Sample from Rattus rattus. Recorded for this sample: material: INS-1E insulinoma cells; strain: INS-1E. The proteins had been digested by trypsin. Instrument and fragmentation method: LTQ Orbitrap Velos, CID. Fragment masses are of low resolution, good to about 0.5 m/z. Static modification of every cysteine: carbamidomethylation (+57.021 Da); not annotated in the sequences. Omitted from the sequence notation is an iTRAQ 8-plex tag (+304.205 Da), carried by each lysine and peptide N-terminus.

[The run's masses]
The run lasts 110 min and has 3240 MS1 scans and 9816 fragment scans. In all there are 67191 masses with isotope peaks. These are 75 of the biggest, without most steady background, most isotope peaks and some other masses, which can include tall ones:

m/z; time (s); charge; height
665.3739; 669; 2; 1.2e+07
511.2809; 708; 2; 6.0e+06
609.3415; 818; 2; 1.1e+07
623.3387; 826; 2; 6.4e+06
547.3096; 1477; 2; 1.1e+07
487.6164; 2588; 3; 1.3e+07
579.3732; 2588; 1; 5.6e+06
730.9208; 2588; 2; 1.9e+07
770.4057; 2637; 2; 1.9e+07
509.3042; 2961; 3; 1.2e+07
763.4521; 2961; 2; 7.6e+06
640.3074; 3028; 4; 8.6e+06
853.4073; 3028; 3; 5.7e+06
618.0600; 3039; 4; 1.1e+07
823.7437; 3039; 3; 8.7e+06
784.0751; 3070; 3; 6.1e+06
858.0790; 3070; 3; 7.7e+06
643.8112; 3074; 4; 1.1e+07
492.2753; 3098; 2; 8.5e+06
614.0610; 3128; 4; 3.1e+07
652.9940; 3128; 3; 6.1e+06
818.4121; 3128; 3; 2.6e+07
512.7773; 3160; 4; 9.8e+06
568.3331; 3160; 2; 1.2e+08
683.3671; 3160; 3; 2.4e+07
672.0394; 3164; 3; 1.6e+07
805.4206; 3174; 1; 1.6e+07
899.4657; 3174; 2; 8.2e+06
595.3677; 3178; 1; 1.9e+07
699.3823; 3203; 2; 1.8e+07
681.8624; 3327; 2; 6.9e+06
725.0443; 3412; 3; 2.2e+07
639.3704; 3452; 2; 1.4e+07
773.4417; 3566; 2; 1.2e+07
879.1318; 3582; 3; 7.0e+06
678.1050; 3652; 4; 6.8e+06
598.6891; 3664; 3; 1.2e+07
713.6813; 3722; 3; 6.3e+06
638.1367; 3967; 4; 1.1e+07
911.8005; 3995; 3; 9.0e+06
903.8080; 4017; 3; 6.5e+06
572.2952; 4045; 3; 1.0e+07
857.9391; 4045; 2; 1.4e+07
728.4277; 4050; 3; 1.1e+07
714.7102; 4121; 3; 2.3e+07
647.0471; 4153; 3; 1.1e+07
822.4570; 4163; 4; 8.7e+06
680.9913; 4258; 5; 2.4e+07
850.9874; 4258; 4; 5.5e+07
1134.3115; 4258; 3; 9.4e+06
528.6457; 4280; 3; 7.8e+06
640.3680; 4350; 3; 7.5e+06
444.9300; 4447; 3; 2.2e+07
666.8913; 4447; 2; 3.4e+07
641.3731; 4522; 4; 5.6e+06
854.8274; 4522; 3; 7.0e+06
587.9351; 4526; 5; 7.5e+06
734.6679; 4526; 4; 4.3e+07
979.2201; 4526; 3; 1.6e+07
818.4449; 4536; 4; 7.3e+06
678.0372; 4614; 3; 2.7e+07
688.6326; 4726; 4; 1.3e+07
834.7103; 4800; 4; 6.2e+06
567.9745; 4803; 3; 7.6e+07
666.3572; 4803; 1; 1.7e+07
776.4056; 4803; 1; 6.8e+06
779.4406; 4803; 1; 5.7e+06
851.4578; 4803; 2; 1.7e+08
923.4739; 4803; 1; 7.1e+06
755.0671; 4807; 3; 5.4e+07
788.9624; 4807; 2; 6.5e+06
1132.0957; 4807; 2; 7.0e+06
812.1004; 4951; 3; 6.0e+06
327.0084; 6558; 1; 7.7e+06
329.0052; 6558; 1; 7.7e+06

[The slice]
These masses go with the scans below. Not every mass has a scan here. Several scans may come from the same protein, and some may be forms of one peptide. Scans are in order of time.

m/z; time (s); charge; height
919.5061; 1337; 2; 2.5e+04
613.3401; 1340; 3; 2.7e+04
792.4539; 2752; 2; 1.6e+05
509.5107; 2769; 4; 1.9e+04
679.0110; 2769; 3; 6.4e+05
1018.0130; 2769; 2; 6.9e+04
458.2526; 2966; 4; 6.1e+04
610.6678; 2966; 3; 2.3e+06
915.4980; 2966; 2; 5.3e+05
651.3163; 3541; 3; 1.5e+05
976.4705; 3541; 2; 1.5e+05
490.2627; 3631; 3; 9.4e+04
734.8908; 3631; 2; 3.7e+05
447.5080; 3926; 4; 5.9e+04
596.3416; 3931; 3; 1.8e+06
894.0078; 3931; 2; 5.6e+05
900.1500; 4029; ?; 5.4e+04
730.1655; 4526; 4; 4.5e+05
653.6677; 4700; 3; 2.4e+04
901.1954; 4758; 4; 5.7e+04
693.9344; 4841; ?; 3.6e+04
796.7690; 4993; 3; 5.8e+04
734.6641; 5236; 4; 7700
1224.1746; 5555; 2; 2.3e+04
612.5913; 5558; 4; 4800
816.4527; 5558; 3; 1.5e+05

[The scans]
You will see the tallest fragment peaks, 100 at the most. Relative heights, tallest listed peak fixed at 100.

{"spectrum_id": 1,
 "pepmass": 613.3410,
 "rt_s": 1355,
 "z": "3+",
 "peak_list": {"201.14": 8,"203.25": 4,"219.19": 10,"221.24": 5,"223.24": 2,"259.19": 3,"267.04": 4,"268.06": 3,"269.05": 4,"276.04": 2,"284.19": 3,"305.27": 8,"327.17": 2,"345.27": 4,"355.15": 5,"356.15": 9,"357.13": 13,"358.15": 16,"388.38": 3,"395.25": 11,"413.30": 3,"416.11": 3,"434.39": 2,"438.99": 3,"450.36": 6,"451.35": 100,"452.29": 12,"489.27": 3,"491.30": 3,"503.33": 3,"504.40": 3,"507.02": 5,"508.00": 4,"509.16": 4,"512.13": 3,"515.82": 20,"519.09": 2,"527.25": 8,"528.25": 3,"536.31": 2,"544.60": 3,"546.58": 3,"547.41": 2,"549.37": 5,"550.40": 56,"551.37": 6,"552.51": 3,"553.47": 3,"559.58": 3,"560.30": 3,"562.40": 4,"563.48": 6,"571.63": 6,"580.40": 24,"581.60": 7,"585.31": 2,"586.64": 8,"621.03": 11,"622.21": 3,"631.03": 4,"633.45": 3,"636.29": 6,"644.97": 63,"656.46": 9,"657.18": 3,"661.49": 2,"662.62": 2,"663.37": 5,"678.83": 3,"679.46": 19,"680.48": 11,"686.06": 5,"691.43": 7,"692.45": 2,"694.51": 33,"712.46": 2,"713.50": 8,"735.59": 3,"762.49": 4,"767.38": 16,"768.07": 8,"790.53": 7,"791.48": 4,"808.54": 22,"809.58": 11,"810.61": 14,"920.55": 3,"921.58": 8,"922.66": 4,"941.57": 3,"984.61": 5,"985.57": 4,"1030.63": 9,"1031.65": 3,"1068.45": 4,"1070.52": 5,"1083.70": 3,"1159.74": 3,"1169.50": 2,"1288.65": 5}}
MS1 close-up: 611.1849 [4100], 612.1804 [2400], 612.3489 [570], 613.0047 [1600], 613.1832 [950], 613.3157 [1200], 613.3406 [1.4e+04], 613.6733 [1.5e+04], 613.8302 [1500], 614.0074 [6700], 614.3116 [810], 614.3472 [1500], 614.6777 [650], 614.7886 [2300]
Sequences that fit: {"EFLHAQEEVK": "very likely"}
Peak labels: 451.35: y1, 452.29: y1 iso1, 515.82: b6++, 550.40: y2, 551.37: y2 iso1, 553.47: a2, 580.40: b7++, 644.97: b8++, 661.49: y3-H2O, 679.46: y3, 694.51: b9++ or b3, 790.53: y4-H2O, 808.54: y4, 809.58: y4 iso1, 1030.63: b6, 1031.65: b6 iso1, 1159.74: b7, 1288.65: b8

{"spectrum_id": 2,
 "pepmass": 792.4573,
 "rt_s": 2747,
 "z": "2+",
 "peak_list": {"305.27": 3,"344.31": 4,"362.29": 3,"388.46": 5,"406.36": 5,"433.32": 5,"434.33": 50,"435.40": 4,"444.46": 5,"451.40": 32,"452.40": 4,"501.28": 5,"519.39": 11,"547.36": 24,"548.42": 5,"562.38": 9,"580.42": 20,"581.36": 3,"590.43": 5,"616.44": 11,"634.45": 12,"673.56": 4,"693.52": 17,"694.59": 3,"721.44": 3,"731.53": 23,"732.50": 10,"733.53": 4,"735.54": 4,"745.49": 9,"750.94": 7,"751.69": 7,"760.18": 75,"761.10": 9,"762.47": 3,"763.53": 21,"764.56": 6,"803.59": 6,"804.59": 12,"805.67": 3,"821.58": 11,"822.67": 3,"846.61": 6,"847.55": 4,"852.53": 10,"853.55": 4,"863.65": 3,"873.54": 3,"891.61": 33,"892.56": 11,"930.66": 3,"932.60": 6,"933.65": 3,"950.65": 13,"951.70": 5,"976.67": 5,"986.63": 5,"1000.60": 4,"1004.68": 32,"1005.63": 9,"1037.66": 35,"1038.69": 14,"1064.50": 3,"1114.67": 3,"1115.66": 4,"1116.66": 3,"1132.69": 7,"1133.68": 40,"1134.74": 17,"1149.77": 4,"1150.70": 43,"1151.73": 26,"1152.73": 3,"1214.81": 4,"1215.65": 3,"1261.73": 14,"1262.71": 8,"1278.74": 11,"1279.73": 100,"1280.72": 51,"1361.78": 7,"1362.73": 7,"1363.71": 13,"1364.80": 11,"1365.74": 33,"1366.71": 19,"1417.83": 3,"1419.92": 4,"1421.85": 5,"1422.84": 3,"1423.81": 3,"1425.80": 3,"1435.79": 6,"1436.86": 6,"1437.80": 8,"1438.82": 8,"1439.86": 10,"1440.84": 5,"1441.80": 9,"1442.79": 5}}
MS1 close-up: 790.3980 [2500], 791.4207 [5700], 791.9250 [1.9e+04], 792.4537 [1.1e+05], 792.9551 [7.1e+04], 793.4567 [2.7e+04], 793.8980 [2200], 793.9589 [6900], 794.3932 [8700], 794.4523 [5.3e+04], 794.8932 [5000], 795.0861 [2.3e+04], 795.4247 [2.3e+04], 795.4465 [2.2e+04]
Sequences that fit: {"ELSEQIEK": "near certain"}
Peak labels: 406.36: a1, 433.32: y1-H2O, 434.33: b1, 435.40: b1 iso1, 451.40: y1, 452.40: y1 iso1, 519.39: a2, 547.36: b2, 548.42: b2 iso1, 562.38: y2-H2O, 580.42: y2, 581.36: y2 iso1, 616.44: b3-H2O, 634.45: b3, 693.52: y3, 694.59: y3 iso1, 735.54: a4, 745.49: b4-H2O, 763.53: b4, 764.56: b4 iso1, 803.59: y4-H2O, 804.59: y4-NH3, 805.67: y4-NH3 iso1, 821.58: y4, 822.67: y4 iso1, 873.54: b5-H2O, 891.61: b5, 892.56: b5 iso1, 932.60: y5-H2O, 950.65: y5, 951.70: y5 iso1, 976.67: a6, 986.63: b6-H2O, 1004.68: b6, 1005.63: b6 iso1, 1037.66: y6, 1038.69: y6 iso1, 1115.66: b7-H2O, 1132.69: y7-H2O, 1133.68: b7, 1134.74: b7 iso1, 1150.70: y7, 1151.73: y7 iso1

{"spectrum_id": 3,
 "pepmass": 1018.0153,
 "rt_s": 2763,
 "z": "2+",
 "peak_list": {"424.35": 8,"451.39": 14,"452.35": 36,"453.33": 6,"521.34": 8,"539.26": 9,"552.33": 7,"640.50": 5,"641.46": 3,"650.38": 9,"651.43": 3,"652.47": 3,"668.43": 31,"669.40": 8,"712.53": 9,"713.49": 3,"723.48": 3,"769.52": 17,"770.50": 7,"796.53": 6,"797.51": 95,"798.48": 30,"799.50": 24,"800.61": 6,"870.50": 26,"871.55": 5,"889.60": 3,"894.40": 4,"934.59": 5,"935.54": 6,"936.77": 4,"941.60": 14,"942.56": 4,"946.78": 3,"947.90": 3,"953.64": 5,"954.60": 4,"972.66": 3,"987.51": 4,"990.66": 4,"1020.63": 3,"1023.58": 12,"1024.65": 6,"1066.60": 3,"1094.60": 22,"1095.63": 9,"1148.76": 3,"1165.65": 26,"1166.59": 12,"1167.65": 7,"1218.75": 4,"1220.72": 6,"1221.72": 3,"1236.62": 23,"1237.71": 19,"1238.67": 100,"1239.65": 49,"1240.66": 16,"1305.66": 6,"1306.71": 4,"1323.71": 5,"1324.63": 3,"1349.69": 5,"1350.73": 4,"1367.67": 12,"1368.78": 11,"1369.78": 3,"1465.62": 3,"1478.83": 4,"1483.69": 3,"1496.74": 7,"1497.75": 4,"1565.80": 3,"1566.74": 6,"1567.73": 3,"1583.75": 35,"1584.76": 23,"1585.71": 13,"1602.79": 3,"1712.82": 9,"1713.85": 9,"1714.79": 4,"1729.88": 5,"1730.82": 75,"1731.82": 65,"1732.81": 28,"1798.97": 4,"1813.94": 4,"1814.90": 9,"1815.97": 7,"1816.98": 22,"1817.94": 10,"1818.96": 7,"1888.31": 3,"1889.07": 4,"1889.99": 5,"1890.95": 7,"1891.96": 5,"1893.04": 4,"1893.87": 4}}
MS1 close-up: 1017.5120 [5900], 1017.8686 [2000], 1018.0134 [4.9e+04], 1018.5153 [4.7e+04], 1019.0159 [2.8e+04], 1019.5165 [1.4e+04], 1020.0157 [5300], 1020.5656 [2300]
Sequences that fit: {"FSEEPEAAASCTK": "near certain"}
Peak labels: 424.35: a1, 451.39: y1, 452.35: b1, 453.33: b1 iso1, 521.34: b2-H2O, 539.26: b2, 552.33: y2, 640.50: a3, 650.38: b3-H2O, 668.43: b3, 669.40: b3 iso1, 712.53: y3, 713.49: y3 iso1, 769.52: a4, 797.51: b4, 798.48: b4 iso1, 799.50: y4, 800.61: y4 iso1, 870.50: y5, 871.55: y5 iso1, 894.40: b5, 941.60: y6, 942.56: y6 iso1, 1023.58: b6, 1024.65: b6 iso1, 1066.60: a7, 1094.60: b7, 1095.63: b7 iso1, 1165.65: b8, 1166.59: b8 iso1, 1218.75: b9-H2O, 1220.72: y9-H2O, 1236.62: b9, 1237.71: b9 iso1, 1238.67: y9, 1239.65: y9 iso1, 1305.66: b10-H2O, 1306.71: b10-H2O iso1, 1323.71: b10, 1324.63: b10 iso1, 1349.69: y10-H2O, 1367.67: y10, 1368.78: y10 iso1, 1478.83: y11-H2O, 1483.69: b11, 1496.74: y11, 1497.75: y11 iso1, 1565.80: y12-H2O, 1583.75: y12

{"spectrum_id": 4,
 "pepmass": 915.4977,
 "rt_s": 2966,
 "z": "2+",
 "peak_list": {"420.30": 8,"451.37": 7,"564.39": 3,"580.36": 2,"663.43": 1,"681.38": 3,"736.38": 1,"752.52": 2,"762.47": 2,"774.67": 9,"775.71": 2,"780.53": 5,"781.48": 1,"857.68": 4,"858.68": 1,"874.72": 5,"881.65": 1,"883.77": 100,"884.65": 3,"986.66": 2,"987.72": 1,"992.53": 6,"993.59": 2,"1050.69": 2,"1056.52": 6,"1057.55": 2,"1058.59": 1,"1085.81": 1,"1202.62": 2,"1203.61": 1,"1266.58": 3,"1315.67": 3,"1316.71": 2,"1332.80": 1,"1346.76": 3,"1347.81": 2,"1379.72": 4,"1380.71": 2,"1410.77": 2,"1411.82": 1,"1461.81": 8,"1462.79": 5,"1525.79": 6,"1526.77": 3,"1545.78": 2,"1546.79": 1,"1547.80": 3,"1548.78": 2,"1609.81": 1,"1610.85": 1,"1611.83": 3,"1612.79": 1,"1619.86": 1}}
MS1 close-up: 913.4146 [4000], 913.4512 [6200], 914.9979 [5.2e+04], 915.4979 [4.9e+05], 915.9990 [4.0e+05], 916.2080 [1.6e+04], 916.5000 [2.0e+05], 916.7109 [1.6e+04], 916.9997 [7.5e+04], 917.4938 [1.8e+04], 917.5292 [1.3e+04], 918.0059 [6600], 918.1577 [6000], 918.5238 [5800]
Sequences that fit: {"DCTVEM[Oxidation]PILK": "near certain"}
Peak labels: 420.30: b1, 451.37: y1, 564.39: y2, 580.36: b2, 681.38: b3, 762.47: b4-H2O, 774.67: y4, 775.71: y4 iso1, 780.53: b4, 781.48: b4 iso1, 1056.52: b6, 1057.55: b6 iso1, 1266.58: b8, 1379.72: b9, 1380.71: b9 iso1, 1410.77: y9, 1411.82: y9 iso1

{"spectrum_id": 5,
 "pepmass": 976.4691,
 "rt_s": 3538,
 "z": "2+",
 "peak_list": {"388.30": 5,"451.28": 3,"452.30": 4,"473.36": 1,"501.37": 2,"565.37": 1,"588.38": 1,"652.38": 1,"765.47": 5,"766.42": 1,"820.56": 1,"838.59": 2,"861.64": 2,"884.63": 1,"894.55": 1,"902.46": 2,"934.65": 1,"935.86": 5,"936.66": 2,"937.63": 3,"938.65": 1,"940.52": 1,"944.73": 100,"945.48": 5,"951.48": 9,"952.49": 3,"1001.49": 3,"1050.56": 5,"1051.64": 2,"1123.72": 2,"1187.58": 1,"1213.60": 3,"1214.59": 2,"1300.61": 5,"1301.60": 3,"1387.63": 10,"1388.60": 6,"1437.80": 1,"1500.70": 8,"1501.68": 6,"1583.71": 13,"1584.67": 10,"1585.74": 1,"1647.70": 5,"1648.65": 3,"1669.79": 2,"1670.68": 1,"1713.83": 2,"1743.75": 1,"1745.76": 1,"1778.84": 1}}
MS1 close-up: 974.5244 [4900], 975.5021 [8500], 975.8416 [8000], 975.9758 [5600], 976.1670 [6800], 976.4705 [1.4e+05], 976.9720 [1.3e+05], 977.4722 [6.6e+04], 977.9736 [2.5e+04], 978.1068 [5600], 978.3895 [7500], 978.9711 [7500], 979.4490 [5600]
Sequences that fit: {"M[Oxidation]ISSYVGENAEFER": "near certain"}
Peak labels: 451.28: y3, 452.30: b1, 565.37: b2, 652.38: b3, 765.47: y6, 766.42: y6 iso1, 902.46: b5, 951.48: y8, 952.49: y8 iso1, 1001.49: b6, 1050.56: y9, 1051.64: y9 iso1, 1187.58: b8, 1213.60: y10, 1214.59: y10 iso1, 1300.61: y11, 1387.63: y12, 1388.60: y12 iso1, 1500.70: y13

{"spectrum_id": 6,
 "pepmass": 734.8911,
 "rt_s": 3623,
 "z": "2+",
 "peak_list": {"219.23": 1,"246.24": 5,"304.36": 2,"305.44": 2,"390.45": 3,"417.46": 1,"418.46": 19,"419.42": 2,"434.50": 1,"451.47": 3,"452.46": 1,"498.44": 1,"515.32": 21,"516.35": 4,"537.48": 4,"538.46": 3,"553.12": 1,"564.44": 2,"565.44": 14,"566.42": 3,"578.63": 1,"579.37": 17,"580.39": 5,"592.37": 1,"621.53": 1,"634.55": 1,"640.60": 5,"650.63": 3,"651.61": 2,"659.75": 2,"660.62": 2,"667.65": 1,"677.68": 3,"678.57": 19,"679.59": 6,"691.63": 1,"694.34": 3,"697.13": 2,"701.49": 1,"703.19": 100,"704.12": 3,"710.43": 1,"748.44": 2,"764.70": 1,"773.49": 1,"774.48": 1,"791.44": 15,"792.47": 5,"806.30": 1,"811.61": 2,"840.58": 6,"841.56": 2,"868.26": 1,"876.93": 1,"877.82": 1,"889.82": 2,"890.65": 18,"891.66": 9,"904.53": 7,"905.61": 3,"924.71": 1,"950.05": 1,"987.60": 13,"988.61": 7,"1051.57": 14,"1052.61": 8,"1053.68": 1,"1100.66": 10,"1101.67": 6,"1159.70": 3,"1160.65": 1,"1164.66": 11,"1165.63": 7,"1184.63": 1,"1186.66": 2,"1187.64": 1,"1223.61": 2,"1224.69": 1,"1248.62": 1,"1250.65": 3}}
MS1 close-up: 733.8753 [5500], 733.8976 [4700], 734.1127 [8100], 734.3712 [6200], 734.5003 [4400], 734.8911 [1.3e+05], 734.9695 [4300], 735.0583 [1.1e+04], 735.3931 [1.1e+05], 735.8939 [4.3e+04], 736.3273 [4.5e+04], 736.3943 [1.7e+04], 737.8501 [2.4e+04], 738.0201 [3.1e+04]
Sequences that fit: {"LFLPDGM[Oxidation]EAR": "near certain"}
Peak labels: 246.24: y2, 390.45: a1, 418.46: b1, 419.42: b1 iso1, 537.48: a2, 565.44: b2, 566.42: b2 iso1, 579.37: y5, 580.39: y5 iso1, 650.63: a3, 678.57: b3, 679.59: b3 iso1, 694.34: y6, 791.44: y7, 792.47: y7 iso1, 890.65: b5, 891.66: b5 iso1, 904.53: y8, 905.61: y8 iso1, 1051.57: y9, 1052.61: y9 iso1, 1223.61: b8, 1224.69: b8 iso1

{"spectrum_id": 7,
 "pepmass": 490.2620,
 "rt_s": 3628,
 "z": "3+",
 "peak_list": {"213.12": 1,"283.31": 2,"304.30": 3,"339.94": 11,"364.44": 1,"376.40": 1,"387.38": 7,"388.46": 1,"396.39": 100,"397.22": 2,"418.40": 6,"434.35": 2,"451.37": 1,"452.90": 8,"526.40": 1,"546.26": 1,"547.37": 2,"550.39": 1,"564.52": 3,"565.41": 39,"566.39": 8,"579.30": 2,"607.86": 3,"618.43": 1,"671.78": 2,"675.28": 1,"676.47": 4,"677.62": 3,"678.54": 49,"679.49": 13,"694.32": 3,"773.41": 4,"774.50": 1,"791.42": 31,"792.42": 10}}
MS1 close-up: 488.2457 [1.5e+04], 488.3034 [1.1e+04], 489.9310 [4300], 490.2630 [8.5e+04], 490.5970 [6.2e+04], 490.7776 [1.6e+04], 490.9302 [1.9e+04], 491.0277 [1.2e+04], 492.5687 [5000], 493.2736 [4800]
Same neutral mass as scan 6, in a different charge state and at about the same time. The peaks in common include that scan's b1, b2, b3, y5, y6 and y7.
Sequences that fit: {"LFLPDGM[Oxidation]EAR": "near certain"}
Peak labels: 339.94: b3++, 387.38: y7-H2O++, 396.39: y7++, 418.40: b1, 452.90: y8++, 547.37: b2-H2O, 565.41: b2, 566.39: b2 iso1, 579.30: y5, 678.54: b3, 679.49: b3 iso1, 694.32: y6, 773.41: y7-H2O, 774.50: y7-H2O iso1, 791.42: y7, 792.42: y7 iso1

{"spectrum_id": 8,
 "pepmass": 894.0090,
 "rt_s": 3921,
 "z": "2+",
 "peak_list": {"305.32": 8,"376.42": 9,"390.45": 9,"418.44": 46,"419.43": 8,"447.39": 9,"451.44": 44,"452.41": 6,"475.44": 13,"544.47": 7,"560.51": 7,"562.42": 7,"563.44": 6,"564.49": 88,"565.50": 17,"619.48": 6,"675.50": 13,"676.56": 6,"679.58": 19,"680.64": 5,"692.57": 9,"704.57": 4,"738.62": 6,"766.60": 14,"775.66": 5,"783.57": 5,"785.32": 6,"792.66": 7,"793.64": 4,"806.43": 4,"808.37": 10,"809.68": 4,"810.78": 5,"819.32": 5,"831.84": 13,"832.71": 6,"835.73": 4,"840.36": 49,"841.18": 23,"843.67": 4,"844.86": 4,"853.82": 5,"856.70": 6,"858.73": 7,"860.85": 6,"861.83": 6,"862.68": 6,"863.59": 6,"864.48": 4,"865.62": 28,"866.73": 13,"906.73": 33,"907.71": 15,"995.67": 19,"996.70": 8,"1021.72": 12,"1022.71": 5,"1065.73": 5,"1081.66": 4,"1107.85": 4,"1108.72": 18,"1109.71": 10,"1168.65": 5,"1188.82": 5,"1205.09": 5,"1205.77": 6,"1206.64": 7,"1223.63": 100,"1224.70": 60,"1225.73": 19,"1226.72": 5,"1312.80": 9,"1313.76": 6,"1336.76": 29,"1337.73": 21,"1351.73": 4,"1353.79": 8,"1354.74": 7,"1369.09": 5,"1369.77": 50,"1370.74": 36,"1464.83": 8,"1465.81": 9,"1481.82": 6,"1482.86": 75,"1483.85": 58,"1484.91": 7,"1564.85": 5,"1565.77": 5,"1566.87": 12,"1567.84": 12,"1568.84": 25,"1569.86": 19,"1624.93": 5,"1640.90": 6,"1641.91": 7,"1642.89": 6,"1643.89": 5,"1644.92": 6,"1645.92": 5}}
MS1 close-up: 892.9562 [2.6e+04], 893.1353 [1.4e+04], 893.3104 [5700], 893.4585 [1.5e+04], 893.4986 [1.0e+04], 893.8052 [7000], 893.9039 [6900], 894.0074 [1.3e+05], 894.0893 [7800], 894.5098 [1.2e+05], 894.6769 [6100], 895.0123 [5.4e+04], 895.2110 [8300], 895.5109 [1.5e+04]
Sequences that fit: {"IGSGFDNIDIK": "near certain"}
Peak labels: 390.45: a1, 418.44: b1, 419.43: b1 iso1, 447.39: a2, 451.44: y1, 452.41: y1 iso1, 475.44: b2, 544.47: b3-H2O, 562.42: b3, 564.49: y2, 565.50: y2 iso1, 619.48: b4, 679.58: y3, 680.64: y3 iso1, 766.60: b5, 775.66: y4-NH3, 792.66: y4, 793.64: y4 iso1, 906.73: y5, 907.71: y5 iso1, 995.67: b7, 996.70: b7 iso1, 1021.72: y6, 1022.71: y6 iso1, 1108.72: b8, 1109.71: b8 iso1, 1205.77: b9-H2O, 1206.64: b9-NH3, 1223.63: b9, 1224.70: b9 iso1, 1312.80: y9, 1313.76: y9 iso1, 1336.76: b10, 1337.73: b10 iso1, 1351.73: y10-H2O, 1369.77: y10, 1370.74: y10 iso1

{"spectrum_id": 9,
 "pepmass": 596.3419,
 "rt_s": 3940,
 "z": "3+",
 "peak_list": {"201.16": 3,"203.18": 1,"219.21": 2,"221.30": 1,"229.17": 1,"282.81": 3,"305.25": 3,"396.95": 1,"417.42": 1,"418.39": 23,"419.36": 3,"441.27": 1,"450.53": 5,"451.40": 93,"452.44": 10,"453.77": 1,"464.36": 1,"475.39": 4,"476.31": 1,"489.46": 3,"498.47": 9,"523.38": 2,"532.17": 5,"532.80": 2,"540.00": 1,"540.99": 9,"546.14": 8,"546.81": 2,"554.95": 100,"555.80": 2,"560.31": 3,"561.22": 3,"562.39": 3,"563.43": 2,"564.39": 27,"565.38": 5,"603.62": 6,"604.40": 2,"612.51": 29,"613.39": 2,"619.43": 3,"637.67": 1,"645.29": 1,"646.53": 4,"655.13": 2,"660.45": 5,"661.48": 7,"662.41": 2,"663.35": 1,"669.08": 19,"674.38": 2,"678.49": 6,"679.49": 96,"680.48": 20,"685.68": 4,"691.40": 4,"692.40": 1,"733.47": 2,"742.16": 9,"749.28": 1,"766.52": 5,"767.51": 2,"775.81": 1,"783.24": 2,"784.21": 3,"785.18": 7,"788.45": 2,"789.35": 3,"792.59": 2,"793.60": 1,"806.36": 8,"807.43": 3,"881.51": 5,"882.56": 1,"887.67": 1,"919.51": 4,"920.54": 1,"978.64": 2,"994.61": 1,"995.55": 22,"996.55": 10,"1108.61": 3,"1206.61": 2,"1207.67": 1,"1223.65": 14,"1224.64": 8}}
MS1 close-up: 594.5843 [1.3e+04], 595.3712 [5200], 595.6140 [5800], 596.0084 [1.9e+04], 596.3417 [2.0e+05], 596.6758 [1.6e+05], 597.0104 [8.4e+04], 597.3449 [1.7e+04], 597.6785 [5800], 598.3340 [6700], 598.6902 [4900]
Same neutral mass as scan 8, at another charge and at about the same time. Recurring here: that scan's b5, b7, b8, b9, y1, y2, y3 and y4.
Sequences that fit: {"IGSGFDNIDIK": "near certain"}
Peak labels: 282.81: y2++, 418.39: b1, 419.36: b1 iso1, 451.40: y1, 452.44: y1 iso1, 475.39: b2, 476.31: b2 iso1, 498.47: b7++, 546.14: b8-H2O++, 554.95: b8++, 562.39: b3, 564.39: y2, 565.38: y2 iso1, 612.51: b9++, 619.43: b4, 661.48: y3-H2O, 669.08: b10++, 679.49: y3, 680.48: y3 iso1, 766.52: b5, 767.51: b5 iso1, 792.59: y4, 793.60: y4 iso1, 881.51: b6, 882.56: b6 iso1, 995.55: b7, 996.55: b7 iso1, 1108.61: b8, 1206.61: b9-NH3, 1207.67: b9-NH3 iso1, 1223.65: b9, 1224.64: b9 iso1

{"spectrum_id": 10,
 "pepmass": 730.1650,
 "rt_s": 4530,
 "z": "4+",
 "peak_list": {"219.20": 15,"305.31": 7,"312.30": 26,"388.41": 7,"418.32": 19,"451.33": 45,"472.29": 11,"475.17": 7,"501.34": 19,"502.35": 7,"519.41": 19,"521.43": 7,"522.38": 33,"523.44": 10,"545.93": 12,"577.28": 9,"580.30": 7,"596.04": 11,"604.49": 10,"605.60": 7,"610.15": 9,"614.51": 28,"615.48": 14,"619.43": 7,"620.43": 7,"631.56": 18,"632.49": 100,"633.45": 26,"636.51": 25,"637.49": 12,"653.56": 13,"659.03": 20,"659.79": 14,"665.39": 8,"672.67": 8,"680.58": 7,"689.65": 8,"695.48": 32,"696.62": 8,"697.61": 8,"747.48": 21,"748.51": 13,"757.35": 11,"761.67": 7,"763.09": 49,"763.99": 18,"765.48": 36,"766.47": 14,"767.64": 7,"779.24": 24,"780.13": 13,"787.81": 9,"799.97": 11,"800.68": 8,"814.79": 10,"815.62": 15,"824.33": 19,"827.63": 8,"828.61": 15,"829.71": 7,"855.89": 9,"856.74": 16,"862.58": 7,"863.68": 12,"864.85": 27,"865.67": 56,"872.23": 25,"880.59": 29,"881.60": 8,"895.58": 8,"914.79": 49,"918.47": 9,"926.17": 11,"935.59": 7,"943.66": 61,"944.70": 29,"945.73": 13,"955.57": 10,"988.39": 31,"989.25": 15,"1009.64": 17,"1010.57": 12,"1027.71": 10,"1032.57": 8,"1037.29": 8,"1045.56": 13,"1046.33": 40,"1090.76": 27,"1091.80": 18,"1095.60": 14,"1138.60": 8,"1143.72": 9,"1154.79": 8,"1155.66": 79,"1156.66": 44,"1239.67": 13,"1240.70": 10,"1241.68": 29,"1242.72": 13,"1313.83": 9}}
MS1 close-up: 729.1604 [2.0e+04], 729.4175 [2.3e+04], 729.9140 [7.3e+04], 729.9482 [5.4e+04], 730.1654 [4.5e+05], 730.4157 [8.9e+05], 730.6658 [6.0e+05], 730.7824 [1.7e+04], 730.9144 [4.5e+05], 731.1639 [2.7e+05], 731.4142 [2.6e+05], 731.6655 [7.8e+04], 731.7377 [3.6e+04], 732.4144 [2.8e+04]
Sequences that fit: {"ITLPVDFVT[Dehydrated]ADKFDENAK": "toss-up", "ITLPVDFVTAD[Dehydrated]KFDENAK": "long shot"}
These differ only in where the modification sits.
Peak labels (best match): 418.32: b1, 451.33: y1, 519.41: b2, 522.38: y2, 523.44: y2 iso1, 604.49: a3, 614.51: b3-H2O, 615.48: b3-H2O iso1, 619.43: y3-NH3, 632.49: b3, 633.45: b3 iso1, 636.51: y3, 637.49: y3 iso1, 672.67: b10++, 747.48: y4-H2O, 763.09: y15+++, 765.48: y4, 766.47: y4 iso1, 828.61: b5, 829.71: b5 iso1, 862.58: y5-H2O, 880.59: y5, 881.60: y5 iso1, 914.79: y11++, 943.66: b6, 944.70: b6 iso1, 988.39: y12++, 1009.64: y6-H2O, 1027.71: y6, 1045.56: y13++, 1090.76: b7, 1091.80: b7 iso1, 1143.72: y15++

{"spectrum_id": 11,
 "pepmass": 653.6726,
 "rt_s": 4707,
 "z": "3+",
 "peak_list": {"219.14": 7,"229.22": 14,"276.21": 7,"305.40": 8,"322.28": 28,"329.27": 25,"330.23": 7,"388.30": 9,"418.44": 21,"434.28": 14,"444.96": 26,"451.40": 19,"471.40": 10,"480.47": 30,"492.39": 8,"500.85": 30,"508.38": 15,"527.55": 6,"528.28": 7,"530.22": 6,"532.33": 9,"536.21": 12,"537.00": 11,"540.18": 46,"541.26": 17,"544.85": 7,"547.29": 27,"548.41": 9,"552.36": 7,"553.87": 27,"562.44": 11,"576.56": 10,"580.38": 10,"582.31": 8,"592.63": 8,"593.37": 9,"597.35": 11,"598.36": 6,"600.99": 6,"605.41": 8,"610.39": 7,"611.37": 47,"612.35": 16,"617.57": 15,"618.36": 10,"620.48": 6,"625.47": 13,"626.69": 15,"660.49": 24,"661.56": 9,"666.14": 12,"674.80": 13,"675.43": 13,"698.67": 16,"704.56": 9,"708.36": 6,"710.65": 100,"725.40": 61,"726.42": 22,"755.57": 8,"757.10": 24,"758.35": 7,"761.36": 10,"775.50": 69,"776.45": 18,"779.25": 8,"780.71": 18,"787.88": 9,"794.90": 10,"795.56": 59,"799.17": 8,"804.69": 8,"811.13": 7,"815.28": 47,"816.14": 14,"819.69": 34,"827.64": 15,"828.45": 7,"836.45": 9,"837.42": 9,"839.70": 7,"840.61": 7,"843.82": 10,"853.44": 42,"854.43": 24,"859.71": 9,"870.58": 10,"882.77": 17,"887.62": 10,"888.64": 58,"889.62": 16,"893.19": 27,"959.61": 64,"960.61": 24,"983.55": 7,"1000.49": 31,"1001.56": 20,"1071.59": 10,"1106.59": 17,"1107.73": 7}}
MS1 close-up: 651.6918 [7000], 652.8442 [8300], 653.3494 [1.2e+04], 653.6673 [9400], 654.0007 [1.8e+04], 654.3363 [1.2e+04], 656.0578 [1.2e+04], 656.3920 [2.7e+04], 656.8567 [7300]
Sequences that fit: {"ELLDLAM[Oxidation]QNAW[Dioxidation]FR": "very likely"}
Peak labels: 322.28: y2, 434.28: b1, 480.47: b6++, 500.85: y7++, 536.21: y8++, 540.18: y3, 541.26: y3 iso1, 544.85: b7-H2O++, 553.87: b7++, 611.37: y4, 612.35: y4 iso1, 660.49: b3, 661.56: b3 iso1, 708.36: y5-NH3, 710.65: b10++, 725.40: y5, 726.42: y5 iso1, 775.50: b4, 776.45: b4 iso1, 819.69: b11++, 853.44: y6, 854.43: y6 iso1, 870.58: b5-H2O, 888.64: b5, 889.62: b5 iso1, 893.19: b12++, 959.61: b6, 960.61: b6 iso1, 983.55: y7-NH3, 1000.49: y7, 1001.56: y7 iso1, 1071.59: y8, 1106.59: b7, 1107.73: b7 iso1

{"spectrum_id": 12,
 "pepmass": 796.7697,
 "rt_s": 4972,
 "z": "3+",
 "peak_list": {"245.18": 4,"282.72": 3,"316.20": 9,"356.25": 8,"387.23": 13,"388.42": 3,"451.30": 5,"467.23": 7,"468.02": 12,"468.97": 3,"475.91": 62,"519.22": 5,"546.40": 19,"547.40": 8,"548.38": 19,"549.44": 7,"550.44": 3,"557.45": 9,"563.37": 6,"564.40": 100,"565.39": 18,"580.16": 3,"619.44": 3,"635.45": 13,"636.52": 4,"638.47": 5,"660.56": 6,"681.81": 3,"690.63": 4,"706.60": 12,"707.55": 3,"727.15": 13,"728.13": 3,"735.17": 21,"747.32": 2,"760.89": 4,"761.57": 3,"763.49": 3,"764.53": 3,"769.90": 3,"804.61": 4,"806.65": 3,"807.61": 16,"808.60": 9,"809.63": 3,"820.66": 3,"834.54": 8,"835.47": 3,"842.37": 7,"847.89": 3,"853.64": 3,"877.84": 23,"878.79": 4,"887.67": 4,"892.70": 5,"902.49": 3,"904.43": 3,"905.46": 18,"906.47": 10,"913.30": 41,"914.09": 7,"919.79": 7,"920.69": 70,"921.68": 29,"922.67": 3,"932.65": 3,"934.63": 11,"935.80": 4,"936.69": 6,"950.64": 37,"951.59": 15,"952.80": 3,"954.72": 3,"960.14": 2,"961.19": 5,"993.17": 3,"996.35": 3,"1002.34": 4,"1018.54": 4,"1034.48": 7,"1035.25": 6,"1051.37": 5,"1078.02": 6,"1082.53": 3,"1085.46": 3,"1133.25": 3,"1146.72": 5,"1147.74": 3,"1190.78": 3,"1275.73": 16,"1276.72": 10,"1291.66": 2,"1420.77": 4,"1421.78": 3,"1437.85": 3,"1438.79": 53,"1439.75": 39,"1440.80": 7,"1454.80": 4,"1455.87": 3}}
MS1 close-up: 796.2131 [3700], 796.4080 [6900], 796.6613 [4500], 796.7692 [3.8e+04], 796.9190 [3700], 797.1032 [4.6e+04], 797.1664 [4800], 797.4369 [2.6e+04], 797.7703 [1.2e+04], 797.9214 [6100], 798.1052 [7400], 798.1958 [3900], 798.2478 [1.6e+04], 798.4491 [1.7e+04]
Sequences that fit: {"LELFLPEEYPM[Oxidation]AAP[Oxidation]K": "very likely"}
Peak labels: 451.30: y1, 475.91: y6++, 546.40: y2-H2O, 557.45: y7++, 564.40: y2, 565.39: y2 iso1, 635.45: y3, 636.52: y3 iso1, 638.47: b8++, 660.56: b3, 706.60: y4, 707.55: y4 iso1, 735.17: y10++, 807.61: b4, 808.60: b4 iso1, 853.64: y5, 877.84: b12++, 913.30: b13++, 920.69: b5, 950.64: y6, 951.59: y6 iso1, 1146.72: b7, 1147.74: b7 iso1, 1275.73: b8, 1276.72: b8 iso1, 1438.79: b9, 1439.75: b9 iso1

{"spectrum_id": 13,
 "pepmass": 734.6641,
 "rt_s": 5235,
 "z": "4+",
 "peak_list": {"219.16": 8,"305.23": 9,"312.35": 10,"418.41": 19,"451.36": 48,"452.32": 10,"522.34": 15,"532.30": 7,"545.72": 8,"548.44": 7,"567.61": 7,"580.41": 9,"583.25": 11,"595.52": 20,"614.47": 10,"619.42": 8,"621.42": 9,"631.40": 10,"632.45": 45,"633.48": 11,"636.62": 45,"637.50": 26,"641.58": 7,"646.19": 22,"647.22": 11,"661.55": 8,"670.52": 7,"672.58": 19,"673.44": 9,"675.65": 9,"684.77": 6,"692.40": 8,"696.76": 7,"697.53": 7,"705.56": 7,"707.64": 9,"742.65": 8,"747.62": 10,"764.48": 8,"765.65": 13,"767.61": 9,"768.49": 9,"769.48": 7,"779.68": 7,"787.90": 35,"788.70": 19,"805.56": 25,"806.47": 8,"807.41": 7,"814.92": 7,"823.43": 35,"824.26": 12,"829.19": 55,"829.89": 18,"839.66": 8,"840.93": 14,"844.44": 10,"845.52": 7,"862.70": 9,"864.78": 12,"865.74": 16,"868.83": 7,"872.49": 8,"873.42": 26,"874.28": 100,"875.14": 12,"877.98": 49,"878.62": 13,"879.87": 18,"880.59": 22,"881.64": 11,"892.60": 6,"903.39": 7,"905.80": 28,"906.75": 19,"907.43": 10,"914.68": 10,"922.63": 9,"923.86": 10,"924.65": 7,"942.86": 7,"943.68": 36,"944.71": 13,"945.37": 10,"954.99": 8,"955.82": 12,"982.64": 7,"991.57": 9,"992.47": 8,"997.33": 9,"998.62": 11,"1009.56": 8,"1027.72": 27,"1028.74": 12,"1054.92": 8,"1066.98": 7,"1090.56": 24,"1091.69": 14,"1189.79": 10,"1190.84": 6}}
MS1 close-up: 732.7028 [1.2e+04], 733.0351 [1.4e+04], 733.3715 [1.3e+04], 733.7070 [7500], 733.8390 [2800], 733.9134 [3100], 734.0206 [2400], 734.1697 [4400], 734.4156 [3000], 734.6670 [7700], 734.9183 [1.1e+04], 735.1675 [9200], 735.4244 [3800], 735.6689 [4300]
Sequences that fit: {"ITLPVDFVTADKFDENAK": "near certain"}
Peak labels: 418.41: b1, 451.36: y1, 452.32: y1 iso1, 522.34: y2, 614.47: b3-H2O, 619.42: y3-NH3, 632.45: b3, 633.48: b3 iso1, 636.62: y3, 646.19: b9++, 765.65: y4, 787.90: y8++, 823.43: y9++, 874.28: y10++, 880.59: y5, 881.64: y5 iso1, 923.86: y11++, 943.68: b6, 944.71: b6 iso1, 997.33: y12++, 1027.72: y6, 1054.92: y13++, 1090.56: b7, 1091.69: b7 iso1, 1189.79: b8, 1190.84: b8 iso1

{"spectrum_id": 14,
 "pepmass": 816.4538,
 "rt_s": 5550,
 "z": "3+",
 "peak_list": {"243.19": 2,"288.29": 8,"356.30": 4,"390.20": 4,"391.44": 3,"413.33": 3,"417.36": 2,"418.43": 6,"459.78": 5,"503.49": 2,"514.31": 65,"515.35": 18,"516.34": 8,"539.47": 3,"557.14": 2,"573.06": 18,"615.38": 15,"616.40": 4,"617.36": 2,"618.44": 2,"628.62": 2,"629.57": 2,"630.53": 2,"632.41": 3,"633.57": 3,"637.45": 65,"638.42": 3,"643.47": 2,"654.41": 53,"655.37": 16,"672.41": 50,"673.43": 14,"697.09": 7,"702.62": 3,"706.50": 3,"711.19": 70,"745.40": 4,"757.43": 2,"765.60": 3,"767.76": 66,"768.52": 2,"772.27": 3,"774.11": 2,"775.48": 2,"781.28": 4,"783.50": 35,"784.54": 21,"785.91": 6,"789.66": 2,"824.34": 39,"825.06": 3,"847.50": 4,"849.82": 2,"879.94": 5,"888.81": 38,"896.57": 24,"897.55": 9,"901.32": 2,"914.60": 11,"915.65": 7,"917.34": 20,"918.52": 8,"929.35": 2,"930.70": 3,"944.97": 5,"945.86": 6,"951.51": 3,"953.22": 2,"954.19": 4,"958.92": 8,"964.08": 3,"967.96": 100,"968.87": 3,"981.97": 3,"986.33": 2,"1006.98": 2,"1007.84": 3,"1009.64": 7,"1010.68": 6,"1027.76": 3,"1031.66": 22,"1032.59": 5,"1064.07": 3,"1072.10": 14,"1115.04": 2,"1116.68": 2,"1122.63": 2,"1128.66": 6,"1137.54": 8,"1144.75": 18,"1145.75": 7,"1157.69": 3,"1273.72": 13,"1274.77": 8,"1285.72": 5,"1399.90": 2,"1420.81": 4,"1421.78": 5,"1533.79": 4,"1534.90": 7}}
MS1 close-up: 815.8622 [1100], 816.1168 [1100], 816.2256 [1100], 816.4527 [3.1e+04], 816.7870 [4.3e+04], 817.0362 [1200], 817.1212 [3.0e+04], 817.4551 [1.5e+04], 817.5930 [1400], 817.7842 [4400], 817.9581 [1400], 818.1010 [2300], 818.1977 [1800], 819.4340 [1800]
Sequences that fit: {"LNSNNALIEFLLEGTPEIR": "near certain"}
Peak labels: 288.29: y2, 417.36: y3, 418.43: b1, 514.31: y4, 573.06: b8++, 615.38: y5, 616.40: y5 iso1, 637.45: b9++, 654.41: y6-H2O, 672.41: y6, 673.43: y6 iso1, 711.19: b10++, 765.60: y13++, 767.76: b11++, 824.34: b12++, 847.50: b5, 888.81: b13++, 896.57: y8-H2O, 914.60: y8, 915.65: y8 iso1, 917.34: b14++, 958.92: y17++ or b15-H2O++, 967.96: b15++, 1009.64: y9-H2O, 1010.68: y9-H2O iso1, 1027.76: y9, 1031.66: b7, 1032.59: b7 iso1, 1137.54: b18++, 1144.75: b8, 1145.75: b8 iso1, 1157.69: y10-NH3, 1273.72: b9, 1274.77: b9 iso1, 1285.72: y11-H2O, 1420.81: b10

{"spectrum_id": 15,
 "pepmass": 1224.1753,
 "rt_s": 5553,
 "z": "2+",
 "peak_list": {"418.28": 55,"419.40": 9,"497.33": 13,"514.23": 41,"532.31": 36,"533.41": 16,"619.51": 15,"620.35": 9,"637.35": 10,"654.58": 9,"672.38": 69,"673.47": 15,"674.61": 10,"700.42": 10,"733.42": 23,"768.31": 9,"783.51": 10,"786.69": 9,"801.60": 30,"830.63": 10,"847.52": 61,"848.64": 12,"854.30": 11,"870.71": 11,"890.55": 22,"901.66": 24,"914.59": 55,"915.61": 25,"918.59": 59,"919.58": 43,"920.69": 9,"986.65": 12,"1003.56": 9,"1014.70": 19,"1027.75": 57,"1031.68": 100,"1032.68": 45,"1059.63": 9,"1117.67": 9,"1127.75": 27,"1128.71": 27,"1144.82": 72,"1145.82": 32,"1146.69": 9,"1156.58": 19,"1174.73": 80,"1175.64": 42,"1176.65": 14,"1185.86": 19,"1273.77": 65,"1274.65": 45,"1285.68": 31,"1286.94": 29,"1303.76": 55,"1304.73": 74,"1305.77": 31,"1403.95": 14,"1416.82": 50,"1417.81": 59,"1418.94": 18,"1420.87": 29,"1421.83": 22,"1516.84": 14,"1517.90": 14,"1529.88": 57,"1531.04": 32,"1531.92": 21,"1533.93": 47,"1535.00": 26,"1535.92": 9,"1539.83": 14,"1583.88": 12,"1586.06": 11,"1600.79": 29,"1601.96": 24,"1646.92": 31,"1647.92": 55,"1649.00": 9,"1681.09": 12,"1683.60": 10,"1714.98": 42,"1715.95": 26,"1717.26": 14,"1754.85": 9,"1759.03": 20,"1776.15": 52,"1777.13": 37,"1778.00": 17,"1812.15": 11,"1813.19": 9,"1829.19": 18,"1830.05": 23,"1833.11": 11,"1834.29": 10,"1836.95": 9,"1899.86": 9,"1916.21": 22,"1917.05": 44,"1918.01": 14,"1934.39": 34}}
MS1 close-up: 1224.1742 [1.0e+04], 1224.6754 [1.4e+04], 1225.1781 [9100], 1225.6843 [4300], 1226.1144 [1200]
The same neutral mass as scan 14, in a different charge state and at about the same time. Shared peaks include scan 14's b5, b7, b8, b9, b10, y6, y8 and y9.
Sequences that fit: {"LNSNNALIEFLLEGTPEIR": "near certain"}
Peak labels: 418.28: b1, 419.40: b1 iso1, 497.33: y4-NH3, 514.23: y4 or y9++, 532.31: b2, 533.41: b2 iso1, 619.51: b3, 672.38: y6, 673.47: y6 iso1, 733.42: b4, 783.51: y7-H2O, 801.60: y7, 847.52: b5, 848.64: b5 iso1, 890.55: a6, 914.59: y8, 915.61: y8 iso1, 918.59: b6, 919.58: b6 iso1, 1003.56: a7, 1014.70: b7-NH3, 1027.75: y9, 1031.68: b7, 1032.68: b7 iso1, 1127.75: b8-NH3, 1144.82: b8, 1145.82: b8 iso1, 1174.73: y10, 1175.64: y10 iso1, 1273.77: b9, 1274.65: b9 iso1, 1303.76: y11, 1416.82: y12, 1420.87: b10, 1421.83: b10 iso1, 1516.84: b11-NH3, 1517.90: b11-NH3 iso1, 1529.88: y13, 1531.04: y13 iso1, 1533.93: b11, 1535.00: b11 iso1, 1646.92: b12, 1714.98: y15, 1715.95: y15 iso1, 1759.03: b13-NH3, 1776.15: b13, 1777.13: b13 iso1, 1829.19: y16, 1830.05: y16 iso1, 1833.11: b14, 1834.29: b14 iso1, 1916.21: y17 or b15-H2O, 1917.05: b15-NH3, 1918.01: b15-NH3 iso1

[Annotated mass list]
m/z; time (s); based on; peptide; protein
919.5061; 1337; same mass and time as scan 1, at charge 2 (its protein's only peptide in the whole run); EFLHAQEEVK; Psmc4 (rests on one peptide)
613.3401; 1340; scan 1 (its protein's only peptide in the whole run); EFLHAQEEVK; Psmc4 (rests on one peptide)
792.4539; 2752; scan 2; ELSEQIEK; Ezr
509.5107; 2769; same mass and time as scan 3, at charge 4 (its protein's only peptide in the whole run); FSEEPEAAASCTK; Nop56 (rests on one peptide)
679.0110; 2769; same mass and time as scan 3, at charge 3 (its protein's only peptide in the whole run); FSEEPEAAASCTK; Nop56 (rests on one peptide)
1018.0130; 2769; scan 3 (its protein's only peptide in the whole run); FSEEPEAAASCTK; Nop56 (rests on one peptide)
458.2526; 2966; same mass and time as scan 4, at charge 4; DCTVEM[Oxidation]PILK; Ctbp1 (or a close relative)
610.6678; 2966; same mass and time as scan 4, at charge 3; DCTVEM[Oxidation]PILK; Ctbp1 (or a close relative)
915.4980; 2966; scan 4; DCTVEM[Oxidation]PILK; Ctbp1 (or a close relative)
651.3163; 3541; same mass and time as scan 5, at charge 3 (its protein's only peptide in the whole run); M[Oxidation]ISSYVGENAEFER; Oxct1 (rests on one peptide)
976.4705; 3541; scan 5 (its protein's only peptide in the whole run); M[Oxidation]ISSYVGENAEFER; Oxct1 (rests on one peptide)
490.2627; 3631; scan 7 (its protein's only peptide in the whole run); LFLPDGM[Oxidation]EAR; Slmap (rests on one peptide)
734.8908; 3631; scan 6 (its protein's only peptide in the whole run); LFLPDGM[Oxidation]EAR; Slmap (rests on one peptide)
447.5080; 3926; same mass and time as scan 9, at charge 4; IGSGFDNIDIK; Ctbp1
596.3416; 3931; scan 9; IGSGFDNIDIK; Ctbp1
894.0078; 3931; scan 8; IGSGFDNIDIK; Ctbp1
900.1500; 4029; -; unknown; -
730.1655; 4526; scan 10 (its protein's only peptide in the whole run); ITLPVDFVT[Dehydrated]ADKFDENAK (site uncertain); Pgk1 (rests on one peptide)
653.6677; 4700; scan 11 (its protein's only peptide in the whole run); ELLDLAM[Oxidation]QNAW[Dioxidation]FR; Ddx42 (rests on one peptide)
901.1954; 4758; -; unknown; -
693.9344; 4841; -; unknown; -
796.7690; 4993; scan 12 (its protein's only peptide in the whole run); LELFLPEEYPM[Oxidation]AAP[Oxidation]K; Ube2n (rests on one peptide)
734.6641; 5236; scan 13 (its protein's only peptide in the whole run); ITLPVDFVTADKFDENAK; Pgk1 (rests on one peptide)
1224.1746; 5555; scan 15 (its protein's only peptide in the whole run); LNSNNALIEFLLEGTPEIR; Cog3 (rests on one peptide)
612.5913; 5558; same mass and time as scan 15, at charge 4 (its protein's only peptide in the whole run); LNSNNALIEFLLEGTPEIR; Cog3 (rests on one peptide)
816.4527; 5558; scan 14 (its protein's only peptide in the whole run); LNSNNALIEFLLEGTPEIR; Cog3 (rests on one peptide)

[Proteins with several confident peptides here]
- Scans 4, 8 and 9: 2 peptides of C-terminal-binding protein 1 (Ctbp1, Q9Z2F5, Rattus norvegicus). These scans cover residues 26-35 and 87-97 of its 430 residues. 1 of the peptides could also come from a close relative.